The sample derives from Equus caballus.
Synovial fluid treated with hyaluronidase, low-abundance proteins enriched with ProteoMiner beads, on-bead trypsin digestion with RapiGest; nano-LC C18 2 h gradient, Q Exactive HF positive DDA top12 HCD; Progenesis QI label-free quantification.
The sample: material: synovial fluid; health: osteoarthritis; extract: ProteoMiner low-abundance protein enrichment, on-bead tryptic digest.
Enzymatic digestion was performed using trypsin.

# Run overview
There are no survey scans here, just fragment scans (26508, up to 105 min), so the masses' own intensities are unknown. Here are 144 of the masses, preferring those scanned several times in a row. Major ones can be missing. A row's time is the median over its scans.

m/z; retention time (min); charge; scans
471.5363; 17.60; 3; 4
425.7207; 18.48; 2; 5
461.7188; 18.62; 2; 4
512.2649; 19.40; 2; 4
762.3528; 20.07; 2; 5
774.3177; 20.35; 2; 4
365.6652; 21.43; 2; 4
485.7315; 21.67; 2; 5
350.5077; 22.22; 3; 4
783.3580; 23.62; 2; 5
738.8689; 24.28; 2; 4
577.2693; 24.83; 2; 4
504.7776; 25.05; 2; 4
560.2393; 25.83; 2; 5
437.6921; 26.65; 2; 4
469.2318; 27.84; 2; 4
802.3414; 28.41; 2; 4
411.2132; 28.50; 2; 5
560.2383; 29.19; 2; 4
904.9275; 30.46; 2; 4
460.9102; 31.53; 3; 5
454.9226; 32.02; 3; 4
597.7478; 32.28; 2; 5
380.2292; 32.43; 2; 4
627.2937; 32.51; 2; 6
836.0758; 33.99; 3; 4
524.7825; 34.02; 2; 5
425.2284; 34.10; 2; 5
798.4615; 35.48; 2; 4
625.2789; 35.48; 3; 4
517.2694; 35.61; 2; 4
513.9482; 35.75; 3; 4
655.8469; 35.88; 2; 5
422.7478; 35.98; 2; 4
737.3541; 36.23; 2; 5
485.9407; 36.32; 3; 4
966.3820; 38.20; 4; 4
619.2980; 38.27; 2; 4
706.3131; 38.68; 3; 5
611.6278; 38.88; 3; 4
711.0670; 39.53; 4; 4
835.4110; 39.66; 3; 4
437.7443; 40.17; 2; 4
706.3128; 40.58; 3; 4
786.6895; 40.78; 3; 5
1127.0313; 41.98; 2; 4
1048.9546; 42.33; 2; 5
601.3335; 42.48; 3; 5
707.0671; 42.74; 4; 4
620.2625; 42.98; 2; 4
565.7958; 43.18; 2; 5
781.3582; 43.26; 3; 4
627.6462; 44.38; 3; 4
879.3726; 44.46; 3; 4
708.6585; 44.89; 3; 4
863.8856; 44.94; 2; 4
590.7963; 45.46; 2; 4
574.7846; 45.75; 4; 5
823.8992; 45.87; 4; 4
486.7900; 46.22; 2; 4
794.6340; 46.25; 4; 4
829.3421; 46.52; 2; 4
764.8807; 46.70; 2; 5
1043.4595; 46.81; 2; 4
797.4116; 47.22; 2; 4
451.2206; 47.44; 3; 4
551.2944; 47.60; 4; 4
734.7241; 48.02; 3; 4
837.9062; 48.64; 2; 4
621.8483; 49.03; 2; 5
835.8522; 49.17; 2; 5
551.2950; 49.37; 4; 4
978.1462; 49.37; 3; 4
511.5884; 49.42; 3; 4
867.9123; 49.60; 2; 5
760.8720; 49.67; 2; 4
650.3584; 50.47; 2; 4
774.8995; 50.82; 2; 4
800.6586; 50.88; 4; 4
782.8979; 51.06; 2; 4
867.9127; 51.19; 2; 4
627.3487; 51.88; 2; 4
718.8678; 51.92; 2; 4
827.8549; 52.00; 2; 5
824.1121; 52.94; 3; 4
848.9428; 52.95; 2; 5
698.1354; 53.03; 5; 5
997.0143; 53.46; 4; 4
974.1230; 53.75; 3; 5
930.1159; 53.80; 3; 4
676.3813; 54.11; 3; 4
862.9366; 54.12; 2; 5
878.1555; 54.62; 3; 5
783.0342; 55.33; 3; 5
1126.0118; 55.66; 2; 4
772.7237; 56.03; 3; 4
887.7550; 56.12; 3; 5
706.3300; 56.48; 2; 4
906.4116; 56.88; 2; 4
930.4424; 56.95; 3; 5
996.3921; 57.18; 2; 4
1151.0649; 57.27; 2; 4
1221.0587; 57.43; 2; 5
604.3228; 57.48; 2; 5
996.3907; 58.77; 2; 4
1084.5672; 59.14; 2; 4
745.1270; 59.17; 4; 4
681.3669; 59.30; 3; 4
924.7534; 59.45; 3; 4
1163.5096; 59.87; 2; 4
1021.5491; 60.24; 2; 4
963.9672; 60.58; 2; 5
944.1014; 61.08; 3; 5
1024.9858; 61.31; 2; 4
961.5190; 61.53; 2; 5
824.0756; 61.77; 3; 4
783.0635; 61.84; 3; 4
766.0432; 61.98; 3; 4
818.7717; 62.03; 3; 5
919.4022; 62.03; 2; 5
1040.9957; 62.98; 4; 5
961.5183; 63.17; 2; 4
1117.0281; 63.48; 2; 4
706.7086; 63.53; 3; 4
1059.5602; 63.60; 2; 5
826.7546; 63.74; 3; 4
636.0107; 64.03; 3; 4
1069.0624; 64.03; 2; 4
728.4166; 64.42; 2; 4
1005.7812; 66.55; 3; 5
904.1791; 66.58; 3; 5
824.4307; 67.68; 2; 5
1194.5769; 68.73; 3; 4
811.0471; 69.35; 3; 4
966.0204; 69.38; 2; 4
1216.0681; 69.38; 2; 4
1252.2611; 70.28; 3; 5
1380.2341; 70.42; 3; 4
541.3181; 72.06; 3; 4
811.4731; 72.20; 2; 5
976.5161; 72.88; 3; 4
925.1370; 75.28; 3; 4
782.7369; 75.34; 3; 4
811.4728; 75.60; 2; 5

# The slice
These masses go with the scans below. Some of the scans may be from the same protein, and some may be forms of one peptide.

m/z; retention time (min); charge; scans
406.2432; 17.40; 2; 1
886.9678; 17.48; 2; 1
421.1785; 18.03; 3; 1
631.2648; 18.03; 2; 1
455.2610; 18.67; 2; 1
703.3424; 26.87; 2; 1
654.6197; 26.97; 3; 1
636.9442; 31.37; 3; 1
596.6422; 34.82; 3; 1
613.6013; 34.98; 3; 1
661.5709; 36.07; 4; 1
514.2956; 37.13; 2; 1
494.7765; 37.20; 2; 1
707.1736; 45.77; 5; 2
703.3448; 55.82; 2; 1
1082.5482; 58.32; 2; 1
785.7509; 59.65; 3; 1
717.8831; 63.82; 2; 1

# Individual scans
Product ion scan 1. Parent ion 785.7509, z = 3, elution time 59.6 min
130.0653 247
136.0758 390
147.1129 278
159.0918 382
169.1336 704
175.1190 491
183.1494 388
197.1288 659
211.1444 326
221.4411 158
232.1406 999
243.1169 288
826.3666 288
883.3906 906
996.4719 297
Peak labels: [(175.1190, "y1 +R"), (232.1406, "y2 +G"), (826.3666, "y8"), (883.3906, "y9 +G"), (996.4719, "y10 +L"), (211.1444, "b2 +LP"), (183.1494, "a2"), (169.1336, "internal PV-CO"), (197.1288, "internal PV"), (136.0758, "Imm-Y"), (159.0918, "Imm-W")]
Sequence: LPVMVWIHGGGLVLGGASTYDGR
Probability: 0.90

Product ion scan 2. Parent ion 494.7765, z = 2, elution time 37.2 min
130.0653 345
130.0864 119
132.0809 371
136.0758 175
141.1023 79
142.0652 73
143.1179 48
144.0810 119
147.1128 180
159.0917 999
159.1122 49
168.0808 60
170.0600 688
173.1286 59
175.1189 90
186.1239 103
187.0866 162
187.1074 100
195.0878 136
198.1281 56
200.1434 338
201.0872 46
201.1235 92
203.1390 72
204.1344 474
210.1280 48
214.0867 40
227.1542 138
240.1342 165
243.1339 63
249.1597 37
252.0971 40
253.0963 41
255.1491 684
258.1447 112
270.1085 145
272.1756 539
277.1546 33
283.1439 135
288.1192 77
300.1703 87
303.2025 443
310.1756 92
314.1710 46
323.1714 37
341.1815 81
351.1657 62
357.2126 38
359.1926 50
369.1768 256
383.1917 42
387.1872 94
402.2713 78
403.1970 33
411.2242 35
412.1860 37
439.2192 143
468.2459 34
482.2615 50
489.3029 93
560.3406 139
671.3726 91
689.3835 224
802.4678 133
Peak labels: [(147.1128, "y1 +K"), (204.1344, "y2 +G"), (303.2025, "y3 +V"), (402.2713, "y4 +V"), (489.3029, "y5 +S"), (560.3406, "y6 +A"), (689.3835, "y7 +E"), (802.4678, "y8 +L"), (300.1703, "b2 +WL"), (130.0864, "y1-NH3"), (186.1239, "y2-H2O"), (187.1074, "y2-NH3"), (671.3726, "y7-H2O"), (272.1756, "a2"), (240.1342, "internal ASV-H2O"), (258.1447, "internal ASV"), (270.1085, "internal EAS-H2O"), (288.1192, "internal EAS"), (314.1710, "internal LEA"), (357.2126, "internal ASVV"), (387.1872, "internal EASV"), (159.0917, "Imm-W")]
Sequence: WLEASVVGK
Probability: 0.99

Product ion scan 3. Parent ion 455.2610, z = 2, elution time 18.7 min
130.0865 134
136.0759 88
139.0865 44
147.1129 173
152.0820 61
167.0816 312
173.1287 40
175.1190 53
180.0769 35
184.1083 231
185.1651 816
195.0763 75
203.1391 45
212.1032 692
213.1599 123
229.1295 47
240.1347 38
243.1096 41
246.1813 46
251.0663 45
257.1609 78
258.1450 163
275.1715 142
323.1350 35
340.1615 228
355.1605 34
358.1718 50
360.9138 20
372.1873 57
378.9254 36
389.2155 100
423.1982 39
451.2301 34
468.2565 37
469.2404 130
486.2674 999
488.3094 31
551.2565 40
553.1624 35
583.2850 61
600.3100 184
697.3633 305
Peak labels: [(147.1129, "y1 +K"), (275.1715, "y2 +Q"), (389.2155, "y3 +N"), (486.2674, "y4 +P"), (600.3100, "y5 +N"), (697.3633, "y6 +P"), (213.1599, "b2 +LV"), (130.0865, "y1-NH3"), (257.1609, "y2-H2O"), (258.1450, "y2-NH3"), (372.1873, "y3-NH3"), (468.2565, "y4-H2O"), (469.2404, "y4-NH3"), (583.2850, "y5-NH3"), (185.1651, "a2"), (184.1083, "internal PN-CO"), (212.1032, "internal PN"), (243.1096, "internal NQ"), (340.1615, "internal PNQ"), (423.1982, "internal PNPN"), (551.2565, "internal PNPNQ")]
Sequence: LVPNPNQK
Probability: 0.99

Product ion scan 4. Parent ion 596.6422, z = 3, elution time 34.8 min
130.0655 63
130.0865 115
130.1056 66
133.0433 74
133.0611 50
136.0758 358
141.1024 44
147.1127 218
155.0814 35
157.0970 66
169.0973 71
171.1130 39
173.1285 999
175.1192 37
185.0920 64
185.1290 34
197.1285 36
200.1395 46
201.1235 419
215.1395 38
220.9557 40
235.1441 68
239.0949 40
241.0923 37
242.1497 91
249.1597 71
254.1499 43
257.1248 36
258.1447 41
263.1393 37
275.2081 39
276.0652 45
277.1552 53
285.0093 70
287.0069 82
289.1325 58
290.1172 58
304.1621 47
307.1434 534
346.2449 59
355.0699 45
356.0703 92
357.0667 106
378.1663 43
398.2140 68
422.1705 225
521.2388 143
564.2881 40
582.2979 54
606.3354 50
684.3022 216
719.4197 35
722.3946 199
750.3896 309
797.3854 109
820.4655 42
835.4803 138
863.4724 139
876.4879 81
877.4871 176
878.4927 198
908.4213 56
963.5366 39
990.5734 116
Peak labels: [(147.1127, "y1 +K"), (307.1434, "y2 +C(cam)"), (422.1705, "y3 +D"), (521.2388, "y4 +V"), (684.3022, "y5 +Y"), (797.3854, "y6 +L"), (155.0814, "b2 +GP"), (398.2140, "b4 +SR"), (582.2979, "b6 +PS"), (750.3896, "b8 +PA"), (863.4724, "b9 +L"), (130.0865, "y1-NH3"), (289.1325, "y2-H2O"), (290.1172, "y2-NH3"), (908.4213, "y7-NH3"), (564.2881, "b6-H2O"), (722.3946, "a8"), (835.4803, "a9"), (378.1663, "internal YVD"), (133.0433, "Imm-C(cam)"), (136.0758, "Imm-Y")]
Sequence: GPSRPSPALQLYVDC(cam)K
Probability: 0.99

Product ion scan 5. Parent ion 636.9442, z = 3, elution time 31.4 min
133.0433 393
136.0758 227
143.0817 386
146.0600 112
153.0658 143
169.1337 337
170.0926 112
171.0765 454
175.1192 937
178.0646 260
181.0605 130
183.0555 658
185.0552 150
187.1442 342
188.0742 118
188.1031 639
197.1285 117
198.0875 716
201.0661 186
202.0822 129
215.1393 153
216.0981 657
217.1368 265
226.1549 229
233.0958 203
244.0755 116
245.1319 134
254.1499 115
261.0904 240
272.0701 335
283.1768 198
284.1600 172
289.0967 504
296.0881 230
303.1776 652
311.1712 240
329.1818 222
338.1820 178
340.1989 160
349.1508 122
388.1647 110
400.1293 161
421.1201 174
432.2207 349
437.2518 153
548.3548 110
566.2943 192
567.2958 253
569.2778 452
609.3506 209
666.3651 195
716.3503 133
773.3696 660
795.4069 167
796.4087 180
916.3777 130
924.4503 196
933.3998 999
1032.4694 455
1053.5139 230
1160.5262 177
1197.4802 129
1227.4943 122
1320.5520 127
Peak labels: [(175.1192, "y1 +R"), (303.1776, "y2 +Q"), (432.2207, "y3 +E"), (569.2778, "y4 +H"), (716.3503, "y5 +F"), (773.3696, "y6 +G"), (933.3998, "y7 +C(cam)"), (1032.4694, "y8 +V"), (1160.5262, "y9 +Q"), (1320.5520, "y10 +C(cam)"), (216.0981, "b2 +NT"), (329.1818, "b3 +I"), (916.3777, "y7-NH3"), (198.0875, "b2-H2O"), (311.1712, "b3-H2O"), (188.1031, "a2"), (187.1442, "internal TI-CO"), (197.1285, "internal TI-H2O"), (215.1393, "internal TI"), (217.1368, "internal IM-CO"), (233.0958, "internal ME-CO"), (245.1319, "internal IM"), (261.0904, "internal ME"), (289.0967, "internal C(cam)Q"), (388.1647, "internal C(cam)QV"), (421.1201, "internal MEC(cam)"), (133.0433, "Imm-C(cam)")]
Sequence: NTIMEC(cam)QVC(cam)GFHEQR
Probability: 0.99

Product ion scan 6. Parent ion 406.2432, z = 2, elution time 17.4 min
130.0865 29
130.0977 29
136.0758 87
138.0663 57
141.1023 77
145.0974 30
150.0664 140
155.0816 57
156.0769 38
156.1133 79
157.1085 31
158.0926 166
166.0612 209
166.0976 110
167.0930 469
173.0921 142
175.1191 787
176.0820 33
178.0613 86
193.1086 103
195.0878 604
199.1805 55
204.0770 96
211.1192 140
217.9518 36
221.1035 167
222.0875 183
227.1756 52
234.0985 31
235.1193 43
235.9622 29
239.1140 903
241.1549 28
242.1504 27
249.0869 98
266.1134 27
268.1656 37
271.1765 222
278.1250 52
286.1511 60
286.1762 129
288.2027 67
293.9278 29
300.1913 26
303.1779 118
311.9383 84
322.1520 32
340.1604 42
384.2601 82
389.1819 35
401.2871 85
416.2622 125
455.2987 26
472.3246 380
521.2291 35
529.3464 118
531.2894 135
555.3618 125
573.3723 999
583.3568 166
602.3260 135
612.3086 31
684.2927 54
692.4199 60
Peak labels: [(175.1191, "y1 +R"), (288.2027, "y2 +L"), (401.2871, "y3 +L"), (472.3246, "y4 +A"), (573.3723, "y5 +T"), (239.1140, "b2 +TH"), (340.1604, "b3 +T"), (157.1085, "y1-H2O"), (158.0926, "y1-NH3"), (271.1765, "y2-NH3"), (384.2601, "y3-NH3"), (455.2987, "y4-NH3"), (555.3618, "y5-H2O"), (692.4199, "y6-H2O"), (221.1035, "b2-H2O"), (322.1520, "b3-H2O"), (211.1192, "a2"), (145.0974, "internal TA-CO"), (155.0816, "internal TA-H2O"), (173.0921, "internal TA"), (199.1805, "internal LL-CO"), (227.1756, "internal LL"), (268.1656, "internal TAL-H2O"), (286.1762, "internal TAL")]
Sequence: THTALLR
Probability: 0.99

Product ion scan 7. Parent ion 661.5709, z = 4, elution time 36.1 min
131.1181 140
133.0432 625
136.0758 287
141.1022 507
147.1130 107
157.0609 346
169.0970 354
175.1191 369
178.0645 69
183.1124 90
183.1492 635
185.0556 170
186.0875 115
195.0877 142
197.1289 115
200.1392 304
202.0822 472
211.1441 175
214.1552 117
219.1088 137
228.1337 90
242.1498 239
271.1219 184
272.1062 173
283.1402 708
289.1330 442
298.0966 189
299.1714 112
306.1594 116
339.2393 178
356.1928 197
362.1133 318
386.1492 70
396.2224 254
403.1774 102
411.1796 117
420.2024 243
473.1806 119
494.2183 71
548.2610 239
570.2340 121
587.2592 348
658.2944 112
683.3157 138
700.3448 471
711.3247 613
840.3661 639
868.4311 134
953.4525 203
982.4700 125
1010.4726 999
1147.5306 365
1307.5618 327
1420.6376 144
Peak labels: [(175.1191, "y1 +R"), (306.1594, "y2 +M"), (420.2024, "y3 +N"), (548.2610, "y4 +Q"), (711.3247, "y5 +Y"), (840.3661, "y6 +E"), (953.4525, "y7 +I"), (1010.4726, "y8 +G"), (1147.5306, "y9 +H"), (1307.5618, "y10 +C(cam)"), (1420.6376, "y11 +L"), (202.0822, "b2 +SN"), (362.1133, "b3 +C(cam)"), (587.2592, "b5 +KP"), (700.3448, "b6 +I"), (868.4311, "b8 +PA"), (982.4700, "b9 +N"), (289.1330, "y2-NH3"), (403.1774, "y3-NH3"), (185.0556, "b2-NH3"), (473.1806, "b4-NH3"), (570.2340, "b5-NH3"), (683.3157, "b6-NH3"), (141.1022, "internal PA-CO"), (169.0970, "internal PA"), (183.1492, "internal PI-CO"), (186.0875, "internal AN"), (195.0877, "internal HG"), (200.1392, "internal NL-CO"), (211.1441, "internal PI"), (214.1552, "internal LQ-CO"), (228.1337, "internal NL"), (242.1498, "internal LQ"), (283.1402, "internal PAN"), (298.0966, "internal C(cam)H"), (299.1714, "internal ANL"), (339.2393, "internal KPI"), (356.1928, "internal NLQ"), (396.2224, "internal IPAN"), (411.1796, "internal LC(cam)H"), (133.0432, "Imm-C(cam)"), (136.0758, "Imm-Y")]
Sequence: SNC(cam)KPIPANLQLC(cam)HGIEYQNMR
Probability: 0.99

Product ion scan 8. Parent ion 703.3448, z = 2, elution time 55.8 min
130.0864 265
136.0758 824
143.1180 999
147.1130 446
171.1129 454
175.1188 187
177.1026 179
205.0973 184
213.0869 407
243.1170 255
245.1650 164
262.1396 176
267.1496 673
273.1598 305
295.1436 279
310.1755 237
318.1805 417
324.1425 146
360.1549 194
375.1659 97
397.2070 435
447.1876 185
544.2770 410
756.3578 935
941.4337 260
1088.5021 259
Peak labels: [(147.1130, "y1 +K"), (310.1755, "y2 +Y"), (397.2070, "y3 +S"), (544.2770, "y4 +F"), (756.3578, "y6 +PD"), (941.4337, "y8 +GQ"), (1088.5021, "y9 +F"), (171.1129, "b2 +GL"), (318.1805, "b3 +F"), (130.0864, "y1-NH3"), (143.1180, "a2"), (177.1026, "internal FG-CO"), (205.0973, "internal FG"), (213.0869, "internal PD"), (267.1496, "internal FF-CO"), (295.1436, "internal FF"), (360.1549, "internal PDF"), (447.1876, "internal PDFS"), (136.0758, "Imm-Y")]
Sequence: GLFFGQPDFSYK
Probability: 0.99

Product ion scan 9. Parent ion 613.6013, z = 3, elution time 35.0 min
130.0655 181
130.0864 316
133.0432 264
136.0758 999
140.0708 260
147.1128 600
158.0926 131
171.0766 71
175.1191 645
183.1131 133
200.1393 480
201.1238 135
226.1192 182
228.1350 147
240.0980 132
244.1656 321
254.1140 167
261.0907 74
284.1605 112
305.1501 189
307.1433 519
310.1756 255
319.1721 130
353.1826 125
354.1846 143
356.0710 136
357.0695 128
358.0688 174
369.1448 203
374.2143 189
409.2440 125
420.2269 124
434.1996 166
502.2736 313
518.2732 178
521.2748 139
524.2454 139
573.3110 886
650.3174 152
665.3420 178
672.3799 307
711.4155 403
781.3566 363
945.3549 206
Peak labels: [(147.1128, "y1 +K"), (307.1433, "y2 +C(cam)"), (420.2269, "y3 +L"), (521.2748, "y4 +T"), (650.3174, "y5 +E"), (781.3566, "y6 +M"), (945.3549, "b8"), (130.0864, "y1-NH3"), (226.1192, "b2-NH3"), (133.0432, "Imm-C(cam)")]
Sequence: NKNEDDNDIMETLC(cam)K
Probability: 0.99

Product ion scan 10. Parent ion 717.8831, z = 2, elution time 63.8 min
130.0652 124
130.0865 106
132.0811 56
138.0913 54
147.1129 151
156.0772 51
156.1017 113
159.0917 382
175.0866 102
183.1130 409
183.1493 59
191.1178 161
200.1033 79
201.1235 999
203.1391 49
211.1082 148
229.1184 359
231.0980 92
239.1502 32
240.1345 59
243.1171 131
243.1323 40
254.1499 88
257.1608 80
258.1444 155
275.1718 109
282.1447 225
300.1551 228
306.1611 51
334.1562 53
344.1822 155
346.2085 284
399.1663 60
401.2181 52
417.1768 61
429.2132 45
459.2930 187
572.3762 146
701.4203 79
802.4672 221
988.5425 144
Peak labels: [(147.1129, "y1 +K"), (275.1718, "y2 +Q"), (346.2085, "y3 +A"), (459.2930, "y4 +L"), (572.3762, "y5 +L"), (701.4203, "y6 +E"), (802.4672, "y7 +T"), (988.5425, "y8 +W"), (229.1184, "b2 +EV"), (300.1551, "b3 +A"), (130.0865, "y1-NH3"), (257.1608, "y2-H2O"), (258.1444, "y2-NH3"), (211.1082, "b2-H2O"), (282.1447, "b3-H2O"), (429.2132, "b4-H2O"), (201.1235, "a2"), (200.1033, "internal AQ"), (231.0980, "internal TE"), (243.1323, "internal EL"), (306.1611, "internal FW-CO"), (334.1562, "internal FW"), (344.1822, "internal TEL"), (399.1663, "internal WTE-H2O"), (417.1768, "internal WTE"), (159.0917, "Imm-W")]
Sequence: EVAFWTELLAQK
Probability: 0.99

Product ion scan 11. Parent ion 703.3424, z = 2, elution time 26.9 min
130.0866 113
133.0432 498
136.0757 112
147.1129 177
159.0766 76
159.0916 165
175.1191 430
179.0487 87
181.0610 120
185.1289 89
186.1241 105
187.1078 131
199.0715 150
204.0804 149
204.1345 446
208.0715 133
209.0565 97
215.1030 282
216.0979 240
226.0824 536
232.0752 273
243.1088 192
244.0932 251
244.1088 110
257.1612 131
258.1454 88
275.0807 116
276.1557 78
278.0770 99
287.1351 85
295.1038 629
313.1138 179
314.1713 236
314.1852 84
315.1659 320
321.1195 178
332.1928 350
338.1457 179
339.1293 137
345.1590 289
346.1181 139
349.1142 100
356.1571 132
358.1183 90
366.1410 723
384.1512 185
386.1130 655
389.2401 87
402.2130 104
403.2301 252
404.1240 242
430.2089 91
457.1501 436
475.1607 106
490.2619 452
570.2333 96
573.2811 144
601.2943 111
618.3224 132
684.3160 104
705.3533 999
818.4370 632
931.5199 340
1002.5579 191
Peak labels: [(147.1129, "y1 +K"), (204.1345, "y2 +G"), (332.1928, "y3 +Q"), (403.2301, "y4 +A"), (490.2619, "y5 +S"), (618.3224, "y6 +Q"), (705.3533, "y7 +S"), (818.4370, "y8 +L"), (931.5199, "y9 +L"), (1002.5579, "y10 +A"), (244.0932, "b2 +EN"), (404.1240, "b3 +C(cam)"), (475.1607, "b4 +A"), (130.0866, "y1-NH3"), (186.1241, "y2-H2O"), (187.1078, "y2-NH3"), (314.1852, "y3-H2O"), (315.1659, "y3-NH3"), (601.2943, "y6-NH3"), (573.2811, "y11-NH3++"), (226.0824, "b2-H2O"), (386.1130, "b3-H2O"), (457.1501, "b4-H2O"), (570.2333, "b5-H2O"), (216.0979, "a2"), (159.0766, "internal SA"), (185.1289, "internal AL"), (204.0804, "internal C(cam)A-CO"), (232.0752, "internal C(cam)A"), (275.0807, "internal NC(cam)"), (287.1351, "internal QSA"), (345.1590, "internal C(cam)AL"), (346.1181, "internal NC(cam)A"), (133.0432, "Imm-C(cam)")]
Sequence: ENC(cam)ALLSQSAQGK
Probability: 0.99

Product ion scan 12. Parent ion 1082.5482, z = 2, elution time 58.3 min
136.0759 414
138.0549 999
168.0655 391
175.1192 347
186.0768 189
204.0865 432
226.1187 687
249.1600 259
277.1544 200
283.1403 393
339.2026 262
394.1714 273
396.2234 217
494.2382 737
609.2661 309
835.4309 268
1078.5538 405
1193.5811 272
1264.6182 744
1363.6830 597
Peak labels: [(175.1192, "y1 +R"), (494.2382, "y4 +TSM"), (609.2661, "y5 +D"), (835.4309, "y7 +II"), (1078.5538, "y10 +SGV"), (1193.5811, "y11 +D"), (1264.6182, "y12 +A"), (1363.6830, "y13 +V"), (277.1544, "b2 +LY"), (249.1600, "a2"), (226.1187, "internal PQ"), (283.1403, "internal GPQ"), (339.2026, "internal PQL"), (396.2234, "internal GPQL"), (136.0759, "Imm-Y")]
Sequence: LYEGPQLVADSGVIIDTSMR
Probability: 0.90

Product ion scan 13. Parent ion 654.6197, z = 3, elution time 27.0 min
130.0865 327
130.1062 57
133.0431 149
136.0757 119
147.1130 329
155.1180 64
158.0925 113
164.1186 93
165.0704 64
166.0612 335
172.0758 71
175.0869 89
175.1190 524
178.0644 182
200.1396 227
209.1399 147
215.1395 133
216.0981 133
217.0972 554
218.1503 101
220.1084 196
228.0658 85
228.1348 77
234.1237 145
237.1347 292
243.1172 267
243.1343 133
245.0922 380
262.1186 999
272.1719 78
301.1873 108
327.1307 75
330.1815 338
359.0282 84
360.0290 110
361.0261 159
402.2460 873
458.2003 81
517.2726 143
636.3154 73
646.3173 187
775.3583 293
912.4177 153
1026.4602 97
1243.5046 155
Peak labels: [(175.1190, "y1 +R"), (402.2460, "y4 +AGV"), (517.2726, "y5 +D"), (646.3173, "y6 +E"), (775.3583, "y7 +E"), (912.4177, "y8 +H"), (1026.4602, "y9 +N"), (1243.5046, "y11 +GC(cam)"), (262.1186, "b2 +FN"), (158.0925, "y1-NH3"), (245.0922, "b2-NH3"), (234.1237, "a2"), (200.1396, "internal NI-CO"), (215.1395, "internal IE-CO"), (216.0981, "internal SQ"), (228.1348, "internal NI"), (243.1343, "internal IE"), (133.0431, "Imm-C(cam)")]
Sequence: FNIESQGC(cam)NHEEDAGVR
Probability: 0.99

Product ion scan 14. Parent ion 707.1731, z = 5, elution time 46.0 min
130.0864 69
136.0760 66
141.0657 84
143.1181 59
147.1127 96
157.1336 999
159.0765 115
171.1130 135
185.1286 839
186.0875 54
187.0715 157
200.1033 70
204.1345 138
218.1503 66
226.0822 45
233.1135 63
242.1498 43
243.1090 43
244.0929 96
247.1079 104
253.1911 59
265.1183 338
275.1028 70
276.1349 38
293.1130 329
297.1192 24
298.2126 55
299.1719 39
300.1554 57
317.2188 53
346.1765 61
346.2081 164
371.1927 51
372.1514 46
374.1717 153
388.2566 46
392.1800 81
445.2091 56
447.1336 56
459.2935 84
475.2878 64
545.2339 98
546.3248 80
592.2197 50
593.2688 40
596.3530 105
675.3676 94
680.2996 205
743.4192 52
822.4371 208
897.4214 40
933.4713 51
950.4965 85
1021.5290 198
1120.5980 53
Peak labels: -
Sequence: no confident match

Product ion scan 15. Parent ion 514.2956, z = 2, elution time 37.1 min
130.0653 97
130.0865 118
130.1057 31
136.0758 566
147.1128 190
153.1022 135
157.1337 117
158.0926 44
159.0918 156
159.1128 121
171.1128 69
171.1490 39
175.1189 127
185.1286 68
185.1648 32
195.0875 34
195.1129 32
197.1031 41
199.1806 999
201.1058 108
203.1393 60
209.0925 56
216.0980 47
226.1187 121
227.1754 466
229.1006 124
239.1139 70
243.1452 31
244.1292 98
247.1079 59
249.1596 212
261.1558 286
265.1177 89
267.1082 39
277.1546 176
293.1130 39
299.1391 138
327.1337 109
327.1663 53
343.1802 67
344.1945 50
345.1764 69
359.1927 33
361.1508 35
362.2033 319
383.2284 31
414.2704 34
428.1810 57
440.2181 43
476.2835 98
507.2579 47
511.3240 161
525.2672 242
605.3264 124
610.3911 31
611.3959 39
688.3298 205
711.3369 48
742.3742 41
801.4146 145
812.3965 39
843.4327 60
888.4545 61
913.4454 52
Peak labels: [(147.1128, "y1 +K"), (261.1558, "y2 +N"), (362.2033, "y3 +T"), (525.2672, "y4 +Y"), (688.3298, "y5 +Y"), (801.4146, "y6 +I"), (227.1754, "b2 +LL"), (130.0865, "y1-NH3"), (243.1452, "y2-H2O"), (244.1292, "y2-NH3"), (344.1945, "y3-H2O"), (345.1764, "y3-NH3"), (507.2579, "y4-H2O"), (199.1806, "a2"), (216.0980, "internal TN"), (247.1079, "internal YT-H2O"), (249.1596, "internal IY-CO"), (265.1177, "internal YT"), (277.1546, "internal IY"), (299.1391, "internal YY-CO"), (327.1337, "internal YY"), (428.1810, "internal YYT"), (440.2181, "internal IYY"), (136.0758, "Imm-Y")]
Sequence: LLIYYTNK
Probability: 0.99

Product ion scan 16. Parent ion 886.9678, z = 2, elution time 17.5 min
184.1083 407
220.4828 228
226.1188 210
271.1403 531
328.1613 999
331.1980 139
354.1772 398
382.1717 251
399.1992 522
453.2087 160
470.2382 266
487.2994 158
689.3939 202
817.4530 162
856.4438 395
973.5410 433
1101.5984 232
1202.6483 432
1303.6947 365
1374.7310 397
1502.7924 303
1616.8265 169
Peak labels: [(331.1980, "y3 +PSK"), (487.2994, "y4 +R"), (689.3939, "y6 +TT"), (817.4530, "y7 +Q"), (973.5410, "y9 +GV"), (1101.5984, "y10 +Q"), (1202.6483, "y11 +T"), (1303.6947, "y12 +T"), (1374.7310, "y13 +A"), (1502.7924, "y15 +GA"), (1616.8265, "y16 +N"), (271.1403, "b2 +(cam)-VN"), (328.1613, "b3 +G"), (399.1992, "b4 +A"), (470.2382, "b5 +A"), (382.1717, "b4-NH3"), (453.2087, "b5-NH3")]
Sequence: (cam)-VNGAATTQGVQTTRPSK
Probability: 0.90

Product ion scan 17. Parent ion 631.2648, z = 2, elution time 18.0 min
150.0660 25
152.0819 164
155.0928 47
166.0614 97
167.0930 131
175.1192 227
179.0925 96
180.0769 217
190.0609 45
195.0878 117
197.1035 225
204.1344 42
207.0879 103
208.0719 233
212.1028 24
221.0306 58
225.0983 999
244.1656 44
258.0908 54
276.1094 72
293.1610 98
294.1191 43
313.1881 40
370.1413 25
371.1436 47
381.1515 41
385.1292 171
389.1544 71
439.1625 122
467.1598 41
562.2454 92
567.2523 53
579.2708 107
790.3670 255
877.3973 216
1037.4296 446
Peak labels: [(175.1192, "y1 +R"), (579.2708, "y4 +PC(cam)F"), (790.3670, "y6 +PN"), (877.3973, "y7 +S"), (1037.4296, "y8 +C(cam)"), (225.0983, "b2 +SH"), (385.1292, "b3 +C(cam)"), (562.2454, "y4-NH3"), (207.0879, "b2-H2O"), (197.1035, "a2"), (212.1028, "internal PN"), (258.0908, "internal PC(cam)")]
Sequence: SHC(cam)SPNPC(cam)FR
Probability: 0.99

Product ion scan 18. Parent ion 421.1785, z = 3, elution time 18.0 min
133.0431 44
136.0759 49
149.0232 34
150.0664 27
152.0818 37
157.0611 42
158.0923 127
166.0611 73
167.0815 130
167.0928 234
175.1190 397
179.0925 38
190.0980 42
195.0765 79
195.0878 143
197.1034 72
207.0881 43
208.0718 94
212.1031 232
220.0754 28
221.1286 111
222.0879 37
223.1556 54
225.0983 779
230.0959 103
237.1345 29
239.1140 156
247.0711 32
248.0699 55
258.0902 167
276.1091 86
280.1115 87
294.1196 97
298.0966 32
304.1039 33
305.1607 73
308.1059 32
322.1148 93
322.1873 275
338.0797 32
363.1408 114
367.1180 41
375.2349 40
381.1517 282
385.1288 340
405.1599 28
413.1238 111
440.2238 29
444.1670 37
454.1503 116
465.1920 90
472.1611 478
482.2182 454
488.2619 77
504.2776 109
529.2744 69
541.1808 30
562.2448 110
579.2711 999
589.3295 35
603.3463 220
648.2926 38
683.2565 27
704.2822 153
The same neutral mass as scan 17, in a different charge state and at about the same time. Shared peaks include that scan's b2, b3, y1 and y4.
Peak labels: [(175.1190, "y1 +R"), (322.1873, "y2 +F"), (482.2182, "y3 +C(cam)"), (579.2711, "y4 +P"), (225.0983, "b2 +SH"), (385.1288, "b3 +C(cam)"), (472.1611, "b4 +S"), (683.2565, "b6 +PN"), (158.0923, "y1-NH3"), (305.1607, "y2-NH3"), (465.1920, "y3-NH3"), (562.2448, "y4-NH3"), (207.0881, "b2-H2O"), (367.1180, "b3-H2O"), (454.1503, "b4-H2O"), (197.1034, "a2"), (444.1670, "a4"), (212.1031, "internal PN"), (220.0754, "internal C(cam)S-CO"), (230.0959, "internal PC(cam)-CO"), (248.0699, "internal C(cam)S"), (258.0902, "internal PC(cam)"), (280.1115, "internal C(cam)F-CO"), (298.0966, "internal HC(cam)"), (308.1059, "internal C(cam)F"), (405.1599, "internal PC(cam)F"), (133.0431, "Imm-C(cam)")]
Sequence: SHC(cam)SPNPC(cam)FR
Probability: 0.99

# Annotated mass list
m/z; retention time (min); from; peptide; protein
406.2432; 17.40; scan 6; THTALLR; THBS3
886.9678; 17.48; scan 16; (cam)-VNGAATTQGVQTTRPSK; IGL
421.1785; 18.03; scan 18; SHC(cam)SPNPC(cam)FR; THBS3
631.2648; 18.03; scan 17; SHC(cam)SPNPC(cam)FR; THBS3
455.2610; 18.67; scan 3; LVPNPNQK; THBS3
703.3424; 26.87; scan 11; ENC(cam)ALLSQSAQGK; CLEC3A
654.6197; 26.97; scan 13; FNIESQGC(cam)NHEEDAGVR; LOXL2
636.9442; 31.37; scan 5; NTIMEC(cam)QVC(cam)GFHEQR; THBS3
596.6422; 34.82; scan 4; GPSRPSPALQLYVDC(cam)K; THBS3
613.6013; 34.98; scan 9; NKNEDDNDIMETLC(cam)K; SFRP2
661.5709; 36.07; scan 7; SNC(cam)KPIPANLQLC(cam)HGIEYQNMR; SFRP2
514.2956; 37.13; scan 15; LLIYYTNK; a variant or close relative of IGL
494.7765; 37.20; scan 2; WLEASVVGK; THBS3
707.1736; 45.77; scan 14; unknown; -
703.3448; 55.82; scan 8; GLFFGQPDFSYK; SFRP2
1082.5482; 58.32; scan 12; LYEGPQLVADSGVIIDTSMR; THBS3
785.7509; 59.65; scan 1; LPVMVWIHGGGLVLGGASTYDGR; Carboxylic ester hydrolase (A0A9L0SFT5)
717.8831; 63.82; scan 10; EVAFWTELLAQK; Carboxylic ester hydrolase (A0A9L0SFT5)

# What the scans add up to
- Scans 1 and 10: 2 peptides of Carboxylic ester hydrolase (LOC100050685, A0A9L0SFT5). These scans cover residues 134-156 and 529-540 of its 550 residues.
- Scans 2, 3, 4, 5, 6, 12, 17 and 18: 7 peptides of Thrombospondin 3 (THBS3, F6S9T1). These scans cover residues 84-92, 122-128, 131-146, 261-285, 655-662 and 868-887 of its 930 residues.
- Scans 7, 8 and 9: 3 peptides of Secreted frizzled-related protein 2 (SFRP2, A0A9L0T1H4). These scans cover residues 24-35, 37-58 and 176-190 of its 294 residues.
- Scans 15 and 16: 2 peptides of Immmunoglobulin lambda light chain variable region (IGL, A0A0A1E6G5) or of its close relatives.